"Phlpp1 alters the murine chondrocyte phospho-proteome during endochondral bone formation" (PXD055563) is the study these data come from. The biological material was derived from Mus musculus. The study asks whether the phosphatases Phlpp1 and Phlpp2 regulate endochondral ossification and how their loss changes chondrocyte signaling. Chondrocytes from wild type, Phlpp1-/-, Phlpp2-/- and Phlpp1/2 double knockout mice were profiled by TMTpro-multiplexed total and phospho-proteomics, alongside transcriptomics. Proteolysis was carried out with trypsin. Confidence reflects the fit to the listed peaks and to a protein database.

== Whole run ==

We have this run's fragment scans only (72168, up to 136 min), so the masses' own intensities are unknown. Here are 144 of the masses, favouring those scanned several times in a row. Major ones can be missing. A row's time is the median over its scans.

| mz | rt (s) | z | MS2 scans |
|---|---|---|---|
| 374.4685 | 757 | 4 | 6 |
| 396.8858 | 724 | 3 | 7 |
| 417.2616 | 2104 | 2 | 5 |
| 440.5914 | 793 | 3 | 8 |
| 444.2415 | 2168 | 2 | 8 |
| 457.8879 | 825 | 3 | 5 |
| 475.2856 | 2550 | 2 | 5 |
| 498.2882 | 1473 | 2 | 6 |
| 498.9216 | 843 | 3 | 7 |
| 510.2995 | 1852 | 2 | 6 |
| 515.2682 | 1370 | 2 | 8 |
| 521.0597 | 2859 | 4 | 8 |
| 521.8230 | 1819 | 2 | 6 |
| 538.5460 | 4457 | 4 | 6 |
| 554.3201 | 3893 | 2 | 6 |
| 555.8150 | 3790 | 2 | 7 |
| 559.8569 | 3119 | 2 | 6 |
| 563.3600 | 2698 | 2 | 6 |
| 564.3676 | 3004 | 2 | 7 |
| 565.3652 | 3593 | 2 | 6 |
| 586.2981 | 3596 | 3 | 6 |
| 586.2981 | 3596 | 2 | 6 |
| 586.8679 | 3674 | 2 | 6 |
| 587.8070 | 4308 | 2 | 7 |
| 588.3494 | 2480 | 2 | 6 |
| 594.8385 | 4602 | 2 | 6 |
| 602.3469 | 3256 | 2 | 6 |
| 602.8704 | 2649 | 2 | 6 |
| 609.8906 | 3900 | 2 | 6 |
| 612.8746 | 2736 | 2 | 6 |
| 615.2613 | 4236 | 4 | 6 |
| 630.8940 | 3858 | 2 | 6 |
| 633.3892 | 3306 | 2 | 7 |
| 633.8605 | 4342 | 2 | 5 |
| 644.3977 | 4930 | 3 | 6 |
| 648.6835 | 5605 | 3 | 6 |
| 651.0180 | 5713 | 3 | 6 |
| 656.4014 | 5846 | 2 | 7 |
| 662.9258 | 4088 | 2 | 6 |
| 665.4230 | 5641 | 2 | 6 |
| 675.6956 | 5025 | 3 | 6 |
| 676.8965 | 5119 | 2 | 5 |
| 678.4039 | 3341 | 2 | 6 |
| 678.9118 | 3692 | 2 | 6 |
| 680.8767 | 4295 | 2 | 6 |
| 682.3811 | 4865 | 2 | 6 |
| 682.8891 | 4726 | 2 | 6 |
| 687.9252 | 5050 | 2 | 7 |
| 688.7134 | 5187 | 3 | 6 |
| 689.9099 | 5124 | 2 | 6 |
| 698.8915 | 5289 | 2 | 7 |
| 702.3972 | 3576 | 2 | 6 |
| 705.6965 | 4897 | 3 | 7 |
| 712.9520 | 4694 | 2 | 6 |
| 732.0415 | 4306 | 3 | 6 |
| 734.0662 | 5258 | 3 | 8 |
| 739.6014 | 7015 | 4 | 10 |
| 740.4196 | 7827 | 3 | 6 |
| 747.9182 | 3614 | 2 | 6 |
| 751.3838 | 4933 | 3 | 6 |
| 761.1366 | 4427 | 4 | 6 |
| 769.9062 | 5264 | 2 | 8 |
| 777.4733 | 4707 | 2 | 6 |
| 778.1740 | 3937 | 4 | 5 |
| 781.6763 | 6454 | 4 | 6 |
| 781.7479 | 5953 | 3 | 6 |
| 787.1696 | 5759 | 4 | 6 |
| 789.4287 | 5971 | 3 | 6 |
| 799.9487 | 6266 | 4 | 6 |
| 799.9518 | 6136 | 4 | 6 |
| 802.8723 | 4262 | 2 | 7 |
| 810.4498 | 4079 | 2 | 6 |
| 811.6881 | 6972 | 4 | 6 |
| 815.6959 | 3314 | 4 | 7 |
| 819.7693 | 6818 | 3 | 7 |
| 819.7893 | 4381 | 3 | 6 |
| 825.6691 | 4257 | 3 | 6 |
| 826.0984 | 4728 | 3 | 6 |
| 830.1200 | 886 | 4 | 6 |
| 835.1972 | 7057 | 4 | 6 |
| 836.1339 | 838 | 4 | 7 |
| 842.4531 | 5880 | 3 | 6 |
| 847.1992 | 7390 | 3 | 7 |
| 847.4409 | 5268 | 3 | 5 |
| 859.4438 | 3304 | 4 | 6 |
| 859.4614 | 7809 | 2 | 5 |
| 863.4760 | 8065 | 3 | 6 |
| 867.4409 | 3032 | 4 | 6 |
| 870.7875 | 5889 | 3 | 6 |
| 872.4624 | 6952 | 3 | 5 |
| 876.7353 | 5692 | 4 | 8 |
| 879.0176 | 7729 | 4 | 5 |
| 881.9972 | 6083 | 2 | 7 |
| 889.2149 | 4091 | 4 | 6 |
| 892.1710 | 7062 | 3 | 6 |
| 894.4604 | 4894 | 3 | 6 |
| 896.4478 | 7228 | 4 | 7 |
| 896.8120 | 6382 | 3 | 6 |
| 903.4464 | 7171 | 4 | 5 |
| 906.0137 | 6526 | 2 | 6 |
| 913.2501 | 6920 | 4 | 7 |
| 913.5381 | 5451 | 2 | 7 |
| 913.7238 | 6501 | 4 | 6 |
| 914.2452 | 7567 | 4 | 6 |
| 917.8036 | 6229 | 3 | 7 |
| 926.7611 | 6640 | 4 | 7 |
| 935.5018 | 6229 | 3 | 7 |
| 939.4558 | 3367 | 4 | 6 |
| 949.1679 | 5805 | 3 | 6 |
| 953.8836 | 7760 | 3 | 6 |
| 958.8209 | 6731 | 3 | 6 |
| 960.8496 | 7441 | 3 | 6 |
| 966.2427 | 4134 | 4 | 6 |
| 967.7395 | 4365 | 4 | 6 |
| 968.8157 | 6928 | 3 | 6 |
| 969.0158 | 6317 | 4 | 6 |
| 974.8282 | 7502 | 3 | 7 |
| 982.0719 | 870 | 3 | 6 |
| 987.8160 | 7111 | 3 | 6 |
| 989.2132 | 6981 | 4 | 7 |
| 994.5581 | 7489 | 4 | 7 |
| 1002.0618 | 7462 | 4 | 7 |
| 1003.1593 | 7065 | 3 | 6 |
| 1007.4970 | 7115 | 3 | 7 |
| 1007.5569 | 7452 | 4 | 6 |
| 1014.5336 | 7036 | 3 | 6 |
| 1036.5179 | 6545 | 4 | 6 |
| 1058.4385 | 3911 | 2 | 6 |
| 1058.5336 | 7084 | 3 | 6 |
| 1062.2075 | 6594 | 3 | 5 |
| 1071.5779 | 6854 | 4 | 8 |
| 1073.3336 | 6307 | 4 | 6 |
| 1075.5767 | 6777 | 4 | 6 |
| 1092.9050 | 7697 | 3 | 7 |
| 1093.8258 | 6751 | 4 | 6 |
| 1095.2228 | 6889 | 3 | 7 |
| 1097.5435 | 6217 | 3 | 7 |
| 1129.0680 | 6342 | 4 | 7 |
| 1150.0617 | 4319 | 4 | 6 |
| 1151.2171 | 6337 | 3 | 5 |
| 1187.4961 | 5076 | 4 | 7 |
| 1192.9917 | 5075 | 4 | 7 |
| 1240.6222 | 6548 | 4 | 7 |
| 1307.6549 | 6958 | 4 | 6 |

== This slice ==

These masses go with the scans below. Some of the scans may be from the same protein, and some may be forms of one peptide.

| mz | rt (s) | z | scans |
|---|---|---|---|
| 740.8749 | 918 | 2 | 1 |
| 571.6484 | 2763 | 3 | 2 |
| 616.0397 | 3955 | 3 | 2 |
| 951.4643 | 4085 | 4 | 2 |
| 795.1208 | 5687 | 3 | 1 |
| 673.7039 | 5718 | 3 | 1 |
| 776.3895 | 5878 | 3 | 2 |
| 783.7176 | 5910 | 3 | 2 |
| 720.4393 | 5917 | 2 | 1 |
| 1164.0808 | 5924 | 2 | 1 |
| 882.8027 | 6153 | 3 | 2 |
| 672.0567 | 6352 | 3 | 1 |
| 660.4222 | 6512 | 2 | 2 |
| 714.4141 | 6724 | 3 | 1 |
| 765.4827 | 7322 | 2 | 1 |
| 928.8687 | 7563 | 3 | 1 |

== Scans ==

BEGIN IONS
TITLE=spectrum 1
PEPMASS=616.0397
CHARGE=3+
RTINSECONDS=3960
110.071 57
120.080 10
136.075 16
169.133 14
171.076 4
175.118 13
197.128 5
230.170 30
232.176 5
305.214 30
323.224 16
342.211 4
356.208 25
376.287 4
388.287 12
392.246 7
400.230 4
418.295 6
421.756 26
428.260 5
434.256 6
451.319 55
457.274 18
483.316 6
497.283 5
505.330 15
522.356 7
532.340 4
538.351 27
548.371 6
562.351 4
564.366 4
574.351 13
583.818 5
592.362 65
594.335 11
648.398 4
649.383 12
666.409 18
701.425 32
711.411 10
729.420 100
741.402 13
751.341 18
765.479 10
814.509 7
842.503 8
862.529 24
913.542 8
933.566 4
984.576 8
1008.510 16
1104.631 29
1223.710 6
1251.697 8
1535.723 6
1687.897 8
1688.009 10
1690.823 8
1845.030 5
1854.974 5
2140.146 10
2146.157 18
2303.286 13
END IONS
Fragment assignments: 451.319: y1, 538.351: y2, 666.409: y3, 765.479: y4, 862.529: y5, 933.566: y6, 392.246: b1, 505.330: b2, 592.362: b3, 729.420: b4, 842.503: b5, 421.756: b5(2+), 913.542: b6, 457.274: b6(2+), 984.576: b7, 648.398: y3-H2O, 649.383: y3-NH3, 574.351: b3-H2O, 711.411: b4-H2O, 356.208: b4-H2O(2+), 564.366: a3, 701.425: a4, 814.509: a5, 169.133: int(PV-CO), 197.128: int(PV), 110.071: H immonium, 305.214: cleaved tag
Candidates: {"(+304.21)-SLSHLAAPVQSK(+304.21)": "firm, 99%"}

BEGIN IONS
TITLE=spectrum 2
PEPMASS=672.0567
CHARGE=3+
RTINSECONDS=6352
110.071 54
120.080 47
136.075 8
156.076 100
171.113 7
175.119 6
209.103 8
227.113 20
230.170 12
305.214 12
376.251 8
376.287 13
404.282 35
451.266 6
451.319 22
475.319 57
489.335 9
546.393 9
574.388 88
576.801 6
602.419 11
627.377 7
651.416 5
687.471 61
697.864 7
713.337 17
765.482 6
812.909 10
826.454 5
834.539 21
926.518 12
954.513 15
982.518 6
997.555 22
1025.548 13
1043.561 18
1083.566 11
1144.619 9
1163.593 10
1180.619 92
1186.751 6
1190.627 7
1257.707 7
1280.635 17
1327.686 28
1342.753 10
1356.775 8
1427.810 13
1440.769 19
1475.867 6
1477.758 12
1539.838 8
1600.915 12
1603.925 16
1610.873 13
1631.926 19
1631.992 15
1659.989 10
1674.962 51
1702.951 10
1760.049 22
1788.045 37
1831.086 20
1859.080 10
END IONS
Fragment assignments: 156.076: y1, 227.113: y2, 713.337: y7, 982.518: y9, 1083.566: y10, 1180.619: y11, 1327.686: y12, 1440.769: y13, 1539.838: y14, 1610.873: y15, 404.282: b1, 475.319: b2, 574.388: b3, 687.471: b4, 834.539: b5, 651.416: b9(2+), 1659.989: b13, 1788.045: b14, 1859.080: b15, 209.103: y2-H2O, 1163.593: y11-NH3, 376.287: a1, 546.393: a3, 1631.992: a13, 1760.049: a14, 1831.086: a15, 171.113: int(AV), 110.071: H immonium, 120.080: F immonium, 305.214: cleaved tag
Candidates: {"(+304.21)-VAVLFPTLRPGGFQAH": "firm, 99%"}

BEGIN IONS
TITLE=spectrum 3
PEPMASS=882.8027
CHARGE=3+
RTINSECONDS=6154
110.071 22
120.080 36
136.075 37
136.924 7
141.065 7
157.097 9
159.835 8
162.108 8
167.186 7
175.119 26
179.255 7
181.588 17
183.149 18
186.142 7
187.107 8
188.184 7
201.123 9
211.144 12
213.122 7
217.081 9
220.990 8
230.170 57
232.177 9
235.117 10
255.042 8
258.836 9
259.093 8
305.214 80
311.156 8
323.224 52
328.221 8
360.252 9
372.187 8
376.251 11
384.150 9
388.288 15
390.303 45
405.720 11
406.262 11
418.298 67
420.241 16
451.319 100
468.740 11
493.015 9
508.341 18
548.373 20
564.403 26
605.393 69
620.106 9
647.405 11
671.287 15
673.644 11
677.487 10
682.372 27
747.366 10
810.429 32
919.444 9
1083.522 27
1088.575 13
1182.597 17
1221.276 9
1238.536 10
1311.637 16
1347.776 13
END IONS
Fragment assignments: 451.319: y1, 508.341: y2, 605.393: y3, 420.241: b1, 682.372: b3, 810.429: b4, 1083.522: b7, 1182.597: b8, 1311.637: b9, 136.075: Y immonium, 305.214: cleaved tag
Candidates: {"(+304.21)-DVYQGSEVEC(+57.02)TVGSLLPGK(+304.21)": "firm, 99%"}

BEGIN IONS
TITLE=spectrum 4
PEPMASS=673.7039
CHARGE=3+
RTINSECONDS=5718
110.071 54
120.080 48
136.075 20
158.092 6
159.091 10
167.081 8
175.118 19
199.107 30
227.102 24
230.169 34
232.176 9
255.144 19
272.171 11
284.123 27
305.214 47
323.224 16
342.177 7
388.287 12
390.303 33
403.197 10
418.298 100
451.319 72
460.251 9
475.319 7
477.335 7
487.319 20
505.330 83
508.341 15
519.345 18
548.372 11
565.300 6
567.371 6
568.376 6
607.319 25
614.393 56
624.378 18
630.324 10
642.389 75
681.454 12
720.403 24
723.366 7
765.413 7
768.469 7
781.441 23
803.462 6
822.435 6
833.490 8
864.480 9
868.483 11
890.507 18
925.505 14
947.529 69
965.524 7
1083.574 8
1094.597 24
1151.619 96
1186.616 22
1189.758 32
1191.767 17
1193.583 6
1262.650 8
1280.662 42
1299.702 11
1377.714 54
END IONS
Fragment assignments: 175.118: y1, 272.171: y2, 460.251: y4, 607.319: y5, 720.403: y6, 833.490: y7, 890.507: y8, 947.529: y9, 1094.597: y10, 1151.619: y11, 1280.662: y12, 1377.714: y13, 418.298: b1, 505.330: b2, 642.389: b3, 868.483: b5, 925.505: b6, 565.300: b8(2+), 1186.616: b9, 1299.702: b10, 158.092: y1-NH3, 255.144: y2-NH3, 342.177: y3-NH3, 1262.650: y12-H2O, 487.319: b2-H2O, 624.378: b3-H2O, 390.303: a1, 477.335: a2, 614.393: a3, 199.107: int(PE-CO), 227.102: int(PE), 284.123: int(PEG), 110.071: H immonium, 120.080: F immonium, 305.214: cleaved tag
Candidates: {"(+304.21)-LSHPEGFGGLIFTSPR": "firm, 99%"}

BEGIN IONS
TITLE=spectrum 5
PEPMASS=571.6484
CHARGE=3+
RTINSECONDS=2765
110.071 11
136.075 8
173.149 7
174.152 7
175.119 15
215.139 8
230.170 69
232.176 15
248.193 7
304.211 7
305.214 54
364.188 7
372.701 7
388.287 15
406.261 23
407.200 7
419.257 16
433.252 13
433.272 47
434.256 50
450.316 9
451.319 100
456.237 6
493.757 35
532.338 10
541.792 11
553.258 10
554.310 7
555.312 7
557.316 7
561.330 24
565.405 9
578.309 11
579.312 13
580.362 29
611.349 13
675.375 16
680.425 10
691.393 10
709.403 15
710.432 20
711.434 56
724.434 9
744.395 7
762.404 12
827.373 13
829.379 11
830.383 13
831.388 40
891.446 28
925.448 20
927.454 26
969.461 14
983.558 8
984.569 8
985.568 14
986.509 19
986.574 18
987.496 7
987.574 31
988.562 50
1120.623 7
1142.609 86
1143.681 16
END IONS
Fragment assignments: 451.319: y1, 580.362: y2, 709.403: y3, 433.272: b1, 561.330: b2, 675.375: b3, 762.404: b4, 891.446: b5, 691.393: y3-H2O, 744.395: b4-H2O, 987.496: b6-NH3, 305.214: cleaved tag
Candidates: {"(+304.21)-QQNSELEEK(+304.21)": "firm, 99%"}

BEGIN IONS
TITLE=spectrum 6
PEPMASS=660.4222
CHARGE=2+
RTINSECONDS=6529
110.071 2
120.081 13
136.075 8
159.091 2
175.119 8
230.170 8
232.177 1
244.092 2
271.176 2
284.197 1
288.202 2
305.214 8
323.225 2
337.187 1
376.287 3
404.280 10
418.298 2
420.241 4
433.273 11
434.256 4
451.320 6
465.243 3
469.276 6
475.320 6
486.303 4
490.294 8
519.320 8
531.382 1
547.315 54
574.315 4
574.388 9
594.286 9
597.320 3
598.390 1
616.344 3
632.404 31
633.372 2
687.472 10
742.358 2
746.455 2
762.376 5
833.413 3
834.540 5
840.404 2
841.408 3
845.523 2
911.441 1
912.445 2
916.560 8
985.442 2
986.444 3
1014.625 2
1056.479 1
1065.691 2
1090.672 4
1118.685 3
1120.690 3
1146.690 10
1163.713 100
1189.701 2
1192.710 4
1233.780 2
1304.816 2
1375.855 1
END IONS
Compared with scan 2, the neutral mass is about 694.32 Da lighter. The peaks in common include that scan's b1, b2, b3, b4 and b5. Shifted by that mass: that scan's y9 to 288.202 (y2 here), y11 to 486.303 (y4 here), y12 to 633.372 (y5 here), y13 to 746.455 (y6 here), y14 to 845.523 (y7 here).
Fragment assignments: 175.119: y1, 288.202: y2, 486.303: y4, 633.372: y5, 746.455: y6, 845.523: y7, 916.560: y8, 404.280: b1, 475.320: b2, 574.388: b3, 687.472: b4, 834.540: b5, 271.176: y2-NH3, 469.276: y4-NH3, 616.344: y5-NH3, 1014.625: b7-H2O, 376.287: a1, 284.197: int(AVL), 120.081: F immonium, 305.214: cleaved tag
Candidates: {"(+304.21)-VAVLFPTLR": "firm, 99%"}

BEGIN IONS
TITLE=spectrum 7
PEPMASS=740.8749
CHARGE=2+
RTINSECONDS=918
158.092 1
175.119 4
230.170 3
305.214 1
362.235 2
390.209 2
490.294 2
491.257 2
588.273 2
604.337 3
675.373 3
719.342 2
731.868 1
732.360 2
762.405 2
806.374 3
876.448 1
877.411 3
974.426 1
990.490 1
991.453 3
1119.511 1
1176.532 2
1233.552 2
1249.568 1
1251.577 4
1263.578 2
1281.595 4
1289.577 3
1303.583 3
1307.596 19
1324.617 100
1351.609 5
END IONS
Fragment assignments: 175.119: y1, 390.209: y4, 491.257: y5, 719.342: y8, 806.374: y9, 877.411: y10, 991.453: y11, 1119.511: y12, 362.235: b1, 490.294: b2, 604.337: b3, 675.373: b4, 762.405: b5, 876.448: b7, 990.490: b8, 158.092: y1-NH3, 588.273: y6-NH3, 974.426: y11-NH3, 731.868: p-H2O(2+), 732.360: p-NH3(2+), 305.214: cleaved tag
Candidates: {"(+304.21)-GQNASGGNTGSAR": "firm, 99%"}

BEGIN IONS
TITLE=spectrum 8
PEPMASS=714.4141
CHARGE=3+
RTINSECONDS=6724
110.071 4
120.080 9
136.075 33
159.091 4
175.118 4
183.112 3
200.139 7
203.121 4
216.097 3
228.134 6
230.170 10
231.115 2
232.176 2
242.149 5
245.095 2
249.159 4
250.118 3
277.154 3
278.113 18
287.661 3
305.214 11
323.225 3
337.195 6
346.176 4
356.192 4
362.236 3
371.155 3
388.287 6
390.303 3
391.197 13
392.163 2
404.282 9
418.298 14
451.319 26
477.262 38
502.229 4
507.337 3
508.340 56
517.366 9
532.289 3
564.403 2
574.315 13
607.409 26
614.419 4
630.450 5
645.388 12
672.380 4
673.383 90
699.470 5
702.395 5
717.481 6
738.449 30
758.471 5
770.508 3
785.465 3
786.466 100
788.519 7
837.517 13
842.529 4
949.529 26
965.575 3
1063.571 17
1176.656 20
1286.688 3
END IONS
Fragment assignments: 451.319: y1, 508.340: y2, 607.409: y3, 738.449: y4, 837.517: y5, 965.575: y6, 362.236: b1, 477.262: b2, 574.315: b3, 673.383: b4, 786.466: b5, 949.529: b6, 1063.571: b7, 1176.656: b8, 645.388: a4, 758.471: a5, 200.139: int(NL-CO), 203.121: int(VM-CO), 228.134: int(NL), 231.115: int(VM), 242.149: int(LQ), 249.159: int(IY-CO), 250.118: int(YN-CO), 277.154: int(IY), 278.113: int(YN), 356.192: int(NLQ), 391.197: int(IYN), 136.075: Y immonium, 305.214: cleaved tag
Candidates: {"(+304.21)-GDPVIYNLQVMVGK(+304.21)": "firm, 99%"}

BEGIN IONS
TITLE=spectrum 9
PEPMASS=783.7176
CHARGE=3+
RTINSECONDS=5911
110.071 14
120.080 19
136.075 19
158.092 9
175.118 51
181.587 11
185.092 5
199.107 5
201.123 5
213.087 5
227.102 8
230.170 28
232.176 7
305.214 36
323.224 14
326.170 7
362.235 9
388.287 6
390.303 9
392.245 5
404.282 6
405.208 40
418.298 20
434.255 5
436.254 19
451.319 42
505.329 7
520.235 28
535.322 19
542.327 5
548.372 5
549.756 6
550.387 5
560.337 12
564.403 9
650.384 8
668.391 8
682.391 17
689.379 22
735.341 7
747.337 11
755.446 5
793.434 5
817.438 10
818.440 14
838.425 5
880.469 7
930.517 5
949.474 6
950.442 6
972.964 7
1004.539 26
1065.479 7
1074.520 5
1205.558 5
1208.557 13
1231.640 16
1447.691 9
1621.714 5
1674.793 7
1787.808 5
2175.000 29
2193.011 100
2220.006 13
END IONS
Fragment assignments: 175.118: y1, 405.208: y3, 520.235: y4, 1205.558: y10, 735.341: y12(2+), 418.298: b1, 505.329: b2, 668.391: b3, 880.469: b5, 158.092: y1-NH3, 650.384: b3-H2O, 390.303: a1, 326.170: int(PDL), 136.075: Y immonium, 305.214: cleaved tag
Candidates: {"(+304.21)-ISYPDLEEVQTLDDTER plus a sodium ion in place of a proton (+21.982 Da), site not determined": "good, 90%"}

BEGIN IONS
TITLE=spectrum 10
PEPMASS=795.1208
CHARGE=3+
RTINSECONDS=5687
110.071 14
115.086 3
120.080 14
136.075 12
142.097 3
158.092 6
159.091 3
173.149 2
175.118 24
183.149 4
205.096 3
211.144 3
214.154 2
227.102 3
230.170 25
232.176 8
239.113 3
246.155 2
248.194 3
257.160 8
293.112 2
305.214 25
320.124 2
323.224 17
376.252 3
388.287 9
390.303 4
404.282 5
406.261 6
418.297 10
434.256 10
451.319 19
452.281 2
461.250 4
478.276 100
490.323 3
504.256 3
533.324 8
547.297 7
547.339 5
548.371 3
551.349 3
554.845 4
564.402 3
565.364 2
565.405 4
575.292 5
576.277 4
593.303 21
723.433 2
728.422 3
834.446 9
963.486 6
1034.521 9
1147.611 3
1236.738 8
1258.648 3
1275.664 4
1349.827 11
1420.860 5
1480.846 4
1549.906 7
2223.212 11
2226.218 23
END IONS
Fragment assignments: 175.118: y1, 478.276: y4, 593.303: y5, 834.446: y7, 963.486: y8, 1034.521: y9, 1147.611: y10, 1275.664: y11, 434.256: b1, 547.339: b2, 490.323: b3(2+), 554.845: b4(2+), 1236.738: b5, 1349.827: b6, 1420.860: b7, 1549.906: b8, 158.092: y1-NH3, 257.160: y2-NH3, 461.250: y4-NH3, 576.277: y5-NH3, 1258.648: y11-NH3, 406.261: a1, 205.096: int(GF), 320.124: int(N(+0.98)GF), 120.080: F immonium, 305.214: cleaved tag
Candidates: {"(+304.21)-ELK(+304.21)EQLAELQN(+0.98)GFVR": "firm, 99%"}

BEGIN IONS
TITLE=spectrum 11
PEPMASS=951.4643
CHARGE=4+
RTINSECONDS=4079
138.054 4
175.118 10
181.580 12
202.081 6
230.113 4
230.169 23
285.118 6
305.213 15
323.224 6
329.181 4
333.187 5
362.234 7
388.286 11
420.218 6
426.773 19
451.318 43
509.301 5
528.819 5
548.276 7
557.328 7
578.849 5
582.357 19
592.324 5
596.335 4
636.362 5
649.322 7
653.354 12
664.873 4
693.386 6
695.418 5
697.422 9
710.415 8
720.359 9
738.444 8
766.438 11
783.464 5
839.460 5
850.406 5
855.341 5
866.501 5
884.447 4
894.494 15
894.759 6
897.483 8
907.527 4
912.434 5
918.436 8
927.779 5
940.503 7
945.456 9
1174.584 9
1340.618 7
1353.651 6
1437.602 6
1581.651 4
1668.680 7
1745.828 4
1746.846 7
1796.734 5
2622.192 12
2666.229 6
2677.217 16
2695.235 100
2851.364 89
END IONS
Fragment assignments: 451.318: y1, 582.357: y2, 710.415: y3, 839.460: y4, 940.503: y5, 202.081: b2, 693.386: y3-NH3, 285.118: b3-H2O, 305.213: cleaved tag
Candidates: {"SNTQPSSC(+57.02)SSEVSK(+304.21)PDGAGEGPAQSLTEQMK(+304.21)": "tentative, 60%", "something unlisted": "tentative, 40%"}

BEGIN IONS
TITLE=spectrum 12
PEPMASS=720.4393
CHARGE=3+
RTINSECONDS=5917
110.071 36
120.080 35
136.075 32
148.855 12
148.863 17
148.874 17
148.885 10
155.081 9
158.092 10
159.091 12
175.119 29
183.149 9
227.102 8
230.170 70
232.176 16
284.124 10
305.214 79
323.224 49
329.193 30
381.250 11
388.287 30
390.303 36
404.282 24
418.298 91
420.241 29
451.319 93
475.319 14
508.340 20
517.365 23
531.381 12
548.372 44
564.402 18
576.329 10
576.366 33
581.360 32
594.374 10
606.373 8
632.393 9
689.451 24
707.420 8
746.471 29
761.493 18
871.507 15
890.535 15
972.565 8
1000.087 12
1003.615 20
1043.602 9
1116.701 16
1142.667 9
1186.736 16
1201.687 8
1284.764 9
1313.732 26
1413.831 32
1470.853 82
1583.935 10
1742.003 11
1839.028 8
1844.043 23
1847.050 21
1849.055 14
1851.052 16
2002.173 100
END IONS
Fragment assignments: 175.119: y1, 329.193: y3, 761.493: y4, 381.250: y4(2+), 890.535: y5, 1003.615: y6, 1116.701: y7, 594.374: y8(2+), 1413.831: y10, 707.420: y10(2+), 1470.853: y11, 1583.935: y12, 1742.003: y14, 871.507: y14(2+), 418.298: b1, 475.319: b2, 576.366: b3, 689.451: b4, 746.471: b5, 972.565: b7, 1043.602: b8, 158.092: y1-NH3, 390.303: a1, 548.372: a3, 284.124: int(GPE), 305.214: cleaved tag
Candidates: {"(+304.21)-LGTIGPEALLEK(+304.21)PGR": "firm, 99%"}

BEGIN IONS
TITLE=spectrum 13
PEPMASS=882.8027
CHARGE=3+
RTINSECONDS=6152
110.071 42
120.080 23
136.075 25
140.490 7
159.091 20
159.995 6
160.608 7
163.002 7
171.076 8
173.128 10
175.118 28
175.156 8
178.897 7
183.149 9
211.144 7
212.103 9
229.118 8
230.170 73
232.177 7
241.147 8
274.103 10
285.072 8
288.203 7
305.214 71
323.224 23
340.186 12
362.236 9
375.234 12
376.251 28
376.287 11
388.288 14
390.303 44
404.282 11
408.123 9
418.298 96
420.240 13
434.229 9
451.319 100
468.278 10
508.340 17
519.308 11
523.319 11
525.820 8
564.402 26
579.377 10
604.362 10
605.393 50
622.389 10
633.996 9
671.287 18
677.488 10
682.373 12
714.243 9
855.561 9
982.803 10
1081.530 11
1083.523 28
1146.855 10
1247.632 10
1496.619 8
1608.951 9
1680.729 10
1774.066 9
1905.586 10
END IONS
The same precursor as scan 3 and at about the same time. The peaks in common include that scan's b1, b3, b7, y1, y2 and y3.
Fragment assignments: 451.319: y1, 508.340: y2, 605.393: y3, 420.240: b1, 519.308: b2, 682.373: b3, 1083.523: b7, 274.103: int(GSE), 136.075: Y immonium, 305.214: cleaved tag
Candidates: {"(+304.21)-DVYQGSEVEC(+57.02)TVGSLLPGK(+304.21)": "good, 90%"}

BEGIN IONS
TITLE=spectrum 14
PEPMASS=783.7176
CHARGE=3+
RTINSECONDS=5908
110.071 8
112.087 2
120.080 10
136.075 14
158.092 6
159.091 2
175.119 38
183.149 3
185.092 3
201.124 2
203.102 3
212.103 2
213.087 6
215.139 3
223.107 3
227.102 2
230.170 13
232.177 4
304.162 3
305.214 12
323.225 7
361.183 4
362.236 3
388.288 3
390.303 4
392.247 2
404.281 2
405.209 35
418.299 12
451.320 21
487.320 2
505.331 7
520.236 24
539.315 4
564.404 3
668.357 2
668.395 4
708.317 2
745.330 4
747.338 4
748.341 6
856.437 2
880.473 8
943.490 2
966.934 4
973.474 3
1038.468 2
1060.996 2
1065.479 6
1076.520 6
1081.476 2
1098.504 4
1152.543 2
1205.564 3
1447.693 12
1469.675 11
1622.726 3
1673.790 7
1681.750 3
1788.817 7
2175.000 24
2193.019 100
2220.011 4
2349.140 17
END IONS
The same precursor as scan 9 and at about the same time. Recurring here: scan 9's b1, b2, b3, b5, y1, y3, y4 and y10.
Fragment assignments: 175.119: y1, 304.162: y2, 405.209: y3, 520.236: y4, 748.341: y6, 1076.520: y9, 1205.564: y10, 1469.675: y12, 1681.750: y14, 418.299: b1, 505.331: b2, 668.395: b3, 880.473: b5, 158.092: y1-NH3, 487.320: b2-H2O, 390.303: a1, 2349.140: p, 112.087: R-NH3 immonium, 136.075: Y immonium, 305.214: cleaved tag
Candidates: {"(+304.21)-ISYPDLEEVQTLDDTER with a sodium ion in place of a proton (+21.982 Da) (unlocalised)": "good, 90%"}

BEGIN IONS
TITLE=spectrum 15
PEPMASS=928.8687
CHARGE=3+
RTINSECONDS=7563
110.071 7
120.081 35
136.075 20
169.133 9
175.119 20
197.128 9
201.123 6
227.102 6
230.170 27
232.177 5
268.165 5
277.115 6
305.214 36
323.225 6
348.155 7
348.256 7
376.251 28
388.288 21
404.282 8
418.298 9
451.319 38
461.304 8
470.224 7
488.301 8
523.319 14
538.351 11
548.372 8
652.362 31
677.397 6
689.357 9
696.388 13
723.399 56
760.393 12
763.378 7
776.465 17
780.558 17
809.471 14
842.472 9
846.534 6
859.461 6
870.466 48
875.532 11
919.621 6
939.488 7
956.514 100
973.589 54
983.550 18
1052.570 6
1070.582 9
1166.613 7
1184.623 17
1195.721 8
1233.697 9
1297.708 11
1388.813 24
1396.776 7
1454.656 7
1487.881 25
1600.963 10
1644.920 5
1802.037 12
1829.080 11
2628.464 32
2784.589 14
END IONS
Fragment assignments: 175.119: y1, 689.357: y6, 760.393: y7, 859.461: y8, 956.514: y9, 1388.813: y10, 1487.881: y11, 1600.963: y12, 1802.037: y14, 376.251: b1, 523.319: b2, 652.362: b3, 723.399: b4, 870.466: b5, 983.550: b6, 1070.582: b7, 1184.623: b8, 1297.708: b9, 1396.776: b10, 1829.080: b11, 939.488: y9-NH3, 1052.570: b7-H2O, 1166.613: b8-H2O, 348.256: a1, 842.472: a5, 2784.589: p, 169.133: int(PV-CO), 197.128: int(PV), 201.123: int(LS), 268.165: int(PVA), 277.115: int(FE), 348.155: int(FEA), 470.224: int(PVASD), 120.081: F immonium, 305.214: cleaved tag
Candidates: {"(+304.21)-AFEAFLSNIVK(+304.21)PVASDIQAR": "firm, 99%"}

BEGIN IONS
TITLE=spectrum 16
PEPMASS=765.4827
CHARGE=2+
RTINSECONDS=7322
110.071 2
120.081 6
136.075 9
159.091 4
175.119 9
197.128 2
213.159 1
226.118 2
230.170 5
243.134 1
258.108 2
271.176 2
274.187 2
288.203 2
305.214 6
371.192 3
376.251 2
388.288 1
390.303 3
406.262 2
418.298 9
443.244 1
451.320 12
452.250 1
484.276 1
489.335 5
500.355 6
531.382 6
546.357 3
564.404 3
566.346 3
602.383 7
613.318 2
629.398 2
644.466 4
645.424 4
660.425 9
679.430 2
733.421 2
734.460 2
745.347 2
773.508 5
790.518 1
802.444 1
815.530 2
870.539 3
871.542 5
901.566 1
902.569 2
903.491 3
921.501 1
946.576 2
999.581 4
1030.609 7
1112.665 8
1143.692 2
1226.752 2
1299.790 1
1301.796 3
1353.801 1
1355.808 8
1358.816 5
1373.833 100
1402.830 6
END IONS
Fragment assignments: 175.119: y1, 288.203: y2, 500.355: y4, 629.398: y5, 870.539: y7, 999.581: y8, 1112.665: y9, 418.298: b1, 531.382: b2, 660.425: b3, 773.508: b4, 901.566: b5, 1030.609: b6, 1143.692: b7, 271.176: y2-NH3, 390.303: a1, 371.192: int(ELQ), 484.276: int(LELQ), 305.214: cleaved tag
Candidates: {"(+304.21)-LLELQELVLR": "firm, 99%"}

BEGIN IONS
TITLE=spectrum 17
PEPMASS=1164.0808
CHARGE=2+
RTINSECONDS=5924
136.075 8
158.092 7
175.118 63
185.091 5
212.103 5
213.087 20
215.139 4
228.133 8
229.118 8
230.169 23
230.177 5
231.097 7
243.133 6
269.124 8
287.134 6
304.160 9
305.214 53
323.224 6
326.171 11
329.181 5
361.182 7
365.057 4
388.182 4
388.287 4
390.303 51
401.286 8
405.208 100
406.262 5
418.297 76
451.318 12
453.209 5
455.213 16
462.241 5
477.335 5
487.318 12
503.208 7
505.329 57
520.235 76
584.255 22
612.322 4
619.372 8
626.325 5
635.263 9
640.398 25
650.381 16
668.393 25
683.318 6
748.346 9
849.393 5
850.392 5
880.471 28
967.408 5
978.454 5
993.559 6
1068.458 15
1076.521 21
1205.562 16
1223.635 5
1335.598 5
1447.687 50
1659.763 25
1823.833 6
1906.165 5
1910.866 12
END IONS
Relative to scan 9, the neutral mass is about 21.98 Da lighter. Recurring here: that scan's b1, b2, b3, b5, y1, y3, y4 and y10.
Fragment assignments: 175.118: y1, 304.160: y2, 405.208: y3, 520.235: y4, 635.263: y5, 748.346: y6, 849.393: y7, 1076.521: y9, 1205.562: y10, 1447.687: y12, 1659.763: y14, 418.297: b1, 505.329: b2, 668.393: b3, 880.471: b5, 993.559: b6, 158.092: y1-NH3, 287.134: y2-NH3, 388.182: y3-NH3, 503.208: y4-NH3, 487.318: b2-H2O, 650.381: b3-H2O, 390.303: a1, 477.335: a2, 640.398: a3, 185.091: int(PD-CO), 213.087: int(PD), 215.139: int(TL), 228.133: int(VQ), 229.118: int(DL), 231.097: int(TE), 243.133: int(LE), 326.171: int(PDL), 329.181: int(VQT), 455.213: int(PDLE), 584.255: int(PDLEE), 683.318: int(PDLEEV), 136.075: Y immonium, 305.214: cleaved tag, 850.392: y7 13C
Candidates: {"(+304.21)-ISYPDLEEVQTLDDTER": "firm, 99%"}

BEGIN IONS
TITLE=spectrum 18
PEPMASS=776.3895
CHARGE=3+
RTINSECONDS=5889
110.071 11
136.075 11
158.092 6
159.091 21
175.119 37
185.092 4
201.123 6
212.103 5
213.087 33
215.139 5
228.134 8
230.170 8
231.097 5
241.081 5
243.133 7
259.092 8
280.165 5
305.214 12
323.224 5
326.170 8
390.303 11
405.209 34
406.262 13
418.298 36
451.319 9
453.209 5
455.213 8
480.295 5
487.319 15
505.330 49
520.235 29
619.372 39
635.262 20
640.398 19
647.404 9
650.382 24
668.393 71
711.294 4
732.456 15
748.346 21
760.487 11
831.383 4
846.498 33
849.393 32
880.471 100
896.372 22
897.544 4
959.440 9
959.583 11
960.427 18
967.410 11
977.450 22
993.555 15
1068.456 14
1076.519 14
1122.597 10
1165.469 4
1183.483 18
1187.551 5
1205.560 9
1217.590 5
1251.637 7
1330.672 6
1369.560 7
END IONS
Same neutral mass as scan 17, at another charge. The peaks in common include that scan's y1, y3, y4, y5, y6, y7, y9 and y10.
Fragment assignments: 175.119: y1, 405.209: y3, 520.235: y4, 635.262: y5, 748.346: y6, 849.393: y7, 977.450: y8, 1076.519: y9, 1205.560: y10, 418.298: b1, 505.330: b2, 668.393: b3, 880.471: b5, 993.555: b6, 1122.597: b7, 1251.637: b8, 158.092: y1-NH3, 831.383: y7-H2O, 959.440: y8-H2O, 960.427: y8-NH3, 1187.551: y10-H2O, 487.319: b2-H2O, 650.382: b3-H2O, 390.303: a1, 640.398: a3, 185.092: int(PD-CO), 213.087: int(PD), 215.139: int(TL), 228.134: int(VQ), 231.097: int(TE), 241.081: int(EE-H2O), 243.133: int(LE), 259.092: int(EE), 326.170: int(PDL), 455.213: int(PDLE), 136.075: Y immonium, 305.214: cleaved tag
Candidates: {"(+304.21)-ISYPDLEEVQTLDDTER": "firm, 99%"}

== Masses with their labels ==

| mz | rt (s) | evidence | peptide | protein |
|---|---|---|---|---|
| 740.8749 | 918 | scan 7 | (+304.21)-GQNASGGNTGSAR | Fndc3a |
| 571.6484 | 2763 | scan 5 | (+304.21)-QQNSELEEK(+304.21) | Golga2 |
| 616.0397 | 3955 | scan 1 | (+304.21)-SLSHLAAPVQSK(+304.21) | Golga2 |
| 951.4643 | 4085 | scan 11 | SNTQPSSC(+57.02)SSEVSK(+304.21)PDGAGEGPAQSLTEQMK(+304.21) (uncertain) | Sqstm1, if the peptide is right |
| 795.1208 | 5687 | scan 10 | (+304.21)-ELK(+304.21)EQLAELQN(+0.98)GFVR | Golga2 |
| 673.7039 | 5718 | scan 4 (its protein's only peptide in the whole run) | (+304.21)-LSHPEGFGGLIFTSPR | Uros (rests on one peptide) |
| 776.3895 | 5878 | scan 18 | (+304.21)-ISYPDLEEVQTLDDTER | Dut |
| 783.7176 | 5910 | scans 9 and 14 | (+304.21)-ISYPDLEEVQTLDDTER plus a sodium ion in place of a proton (+21.982 Da), site not determined | Dut |
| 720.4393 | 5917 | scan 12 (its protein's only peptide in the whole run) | (+304.21)-LGTIGPEALLEK(+304.21)PGR | D17h6s53e (rests on one peptide) |
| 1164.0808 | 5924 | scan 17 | (+304.21)-ISYPDLEEVQTLDDTER | Dut |
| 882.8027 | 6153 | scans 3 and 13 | (+304.21)-DVYQGSEVEC(+57.02)TVGSLLPGK(+304.21) | Fndc3a |
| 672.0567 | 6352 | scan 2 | (+304.21)-VAVLFPTLRPGGFQAH | Sqstm1 |
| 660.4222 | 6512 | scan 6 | (+304.21)-VAVLFPTLR | Sqstm1 |
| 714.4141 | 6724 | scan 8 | (+304.21)-GDPVIYNLQVMVGK(+304.21) | Fndc3a |
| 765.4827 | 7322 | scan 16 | (+304.21)-LLELQELVLR | Golga2 |
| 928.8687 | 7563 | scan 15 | (+304.21)-AFEAFLSNIVK(+304.21)PVASDIQAR | Fndc3a |

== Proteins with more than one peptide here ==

- Scans 1, 5, 10 and 16: 4 peptides of Golgin subfamily A member 2 (Golga2, Q921M4). These scans cover residues 312-320, 544-558, 764-775 and 879-888 of its 999 residues.
- Scans 2 and 6: 2 peptides of Sequestosome-1 (Sqstm1, Q64337). These scans cover residues 51-66 of its 442 residues. Scan 11 may belong here too.
- Scans 3, 7, 8, 13 and 15: 4 peptides of Fibronectin type-III domain-containing protein 3A (Fndc3a, Q8BX90). These scans cover residues 224-236, 261-280, 711-729 and 1075-1088 of its 1198 residues.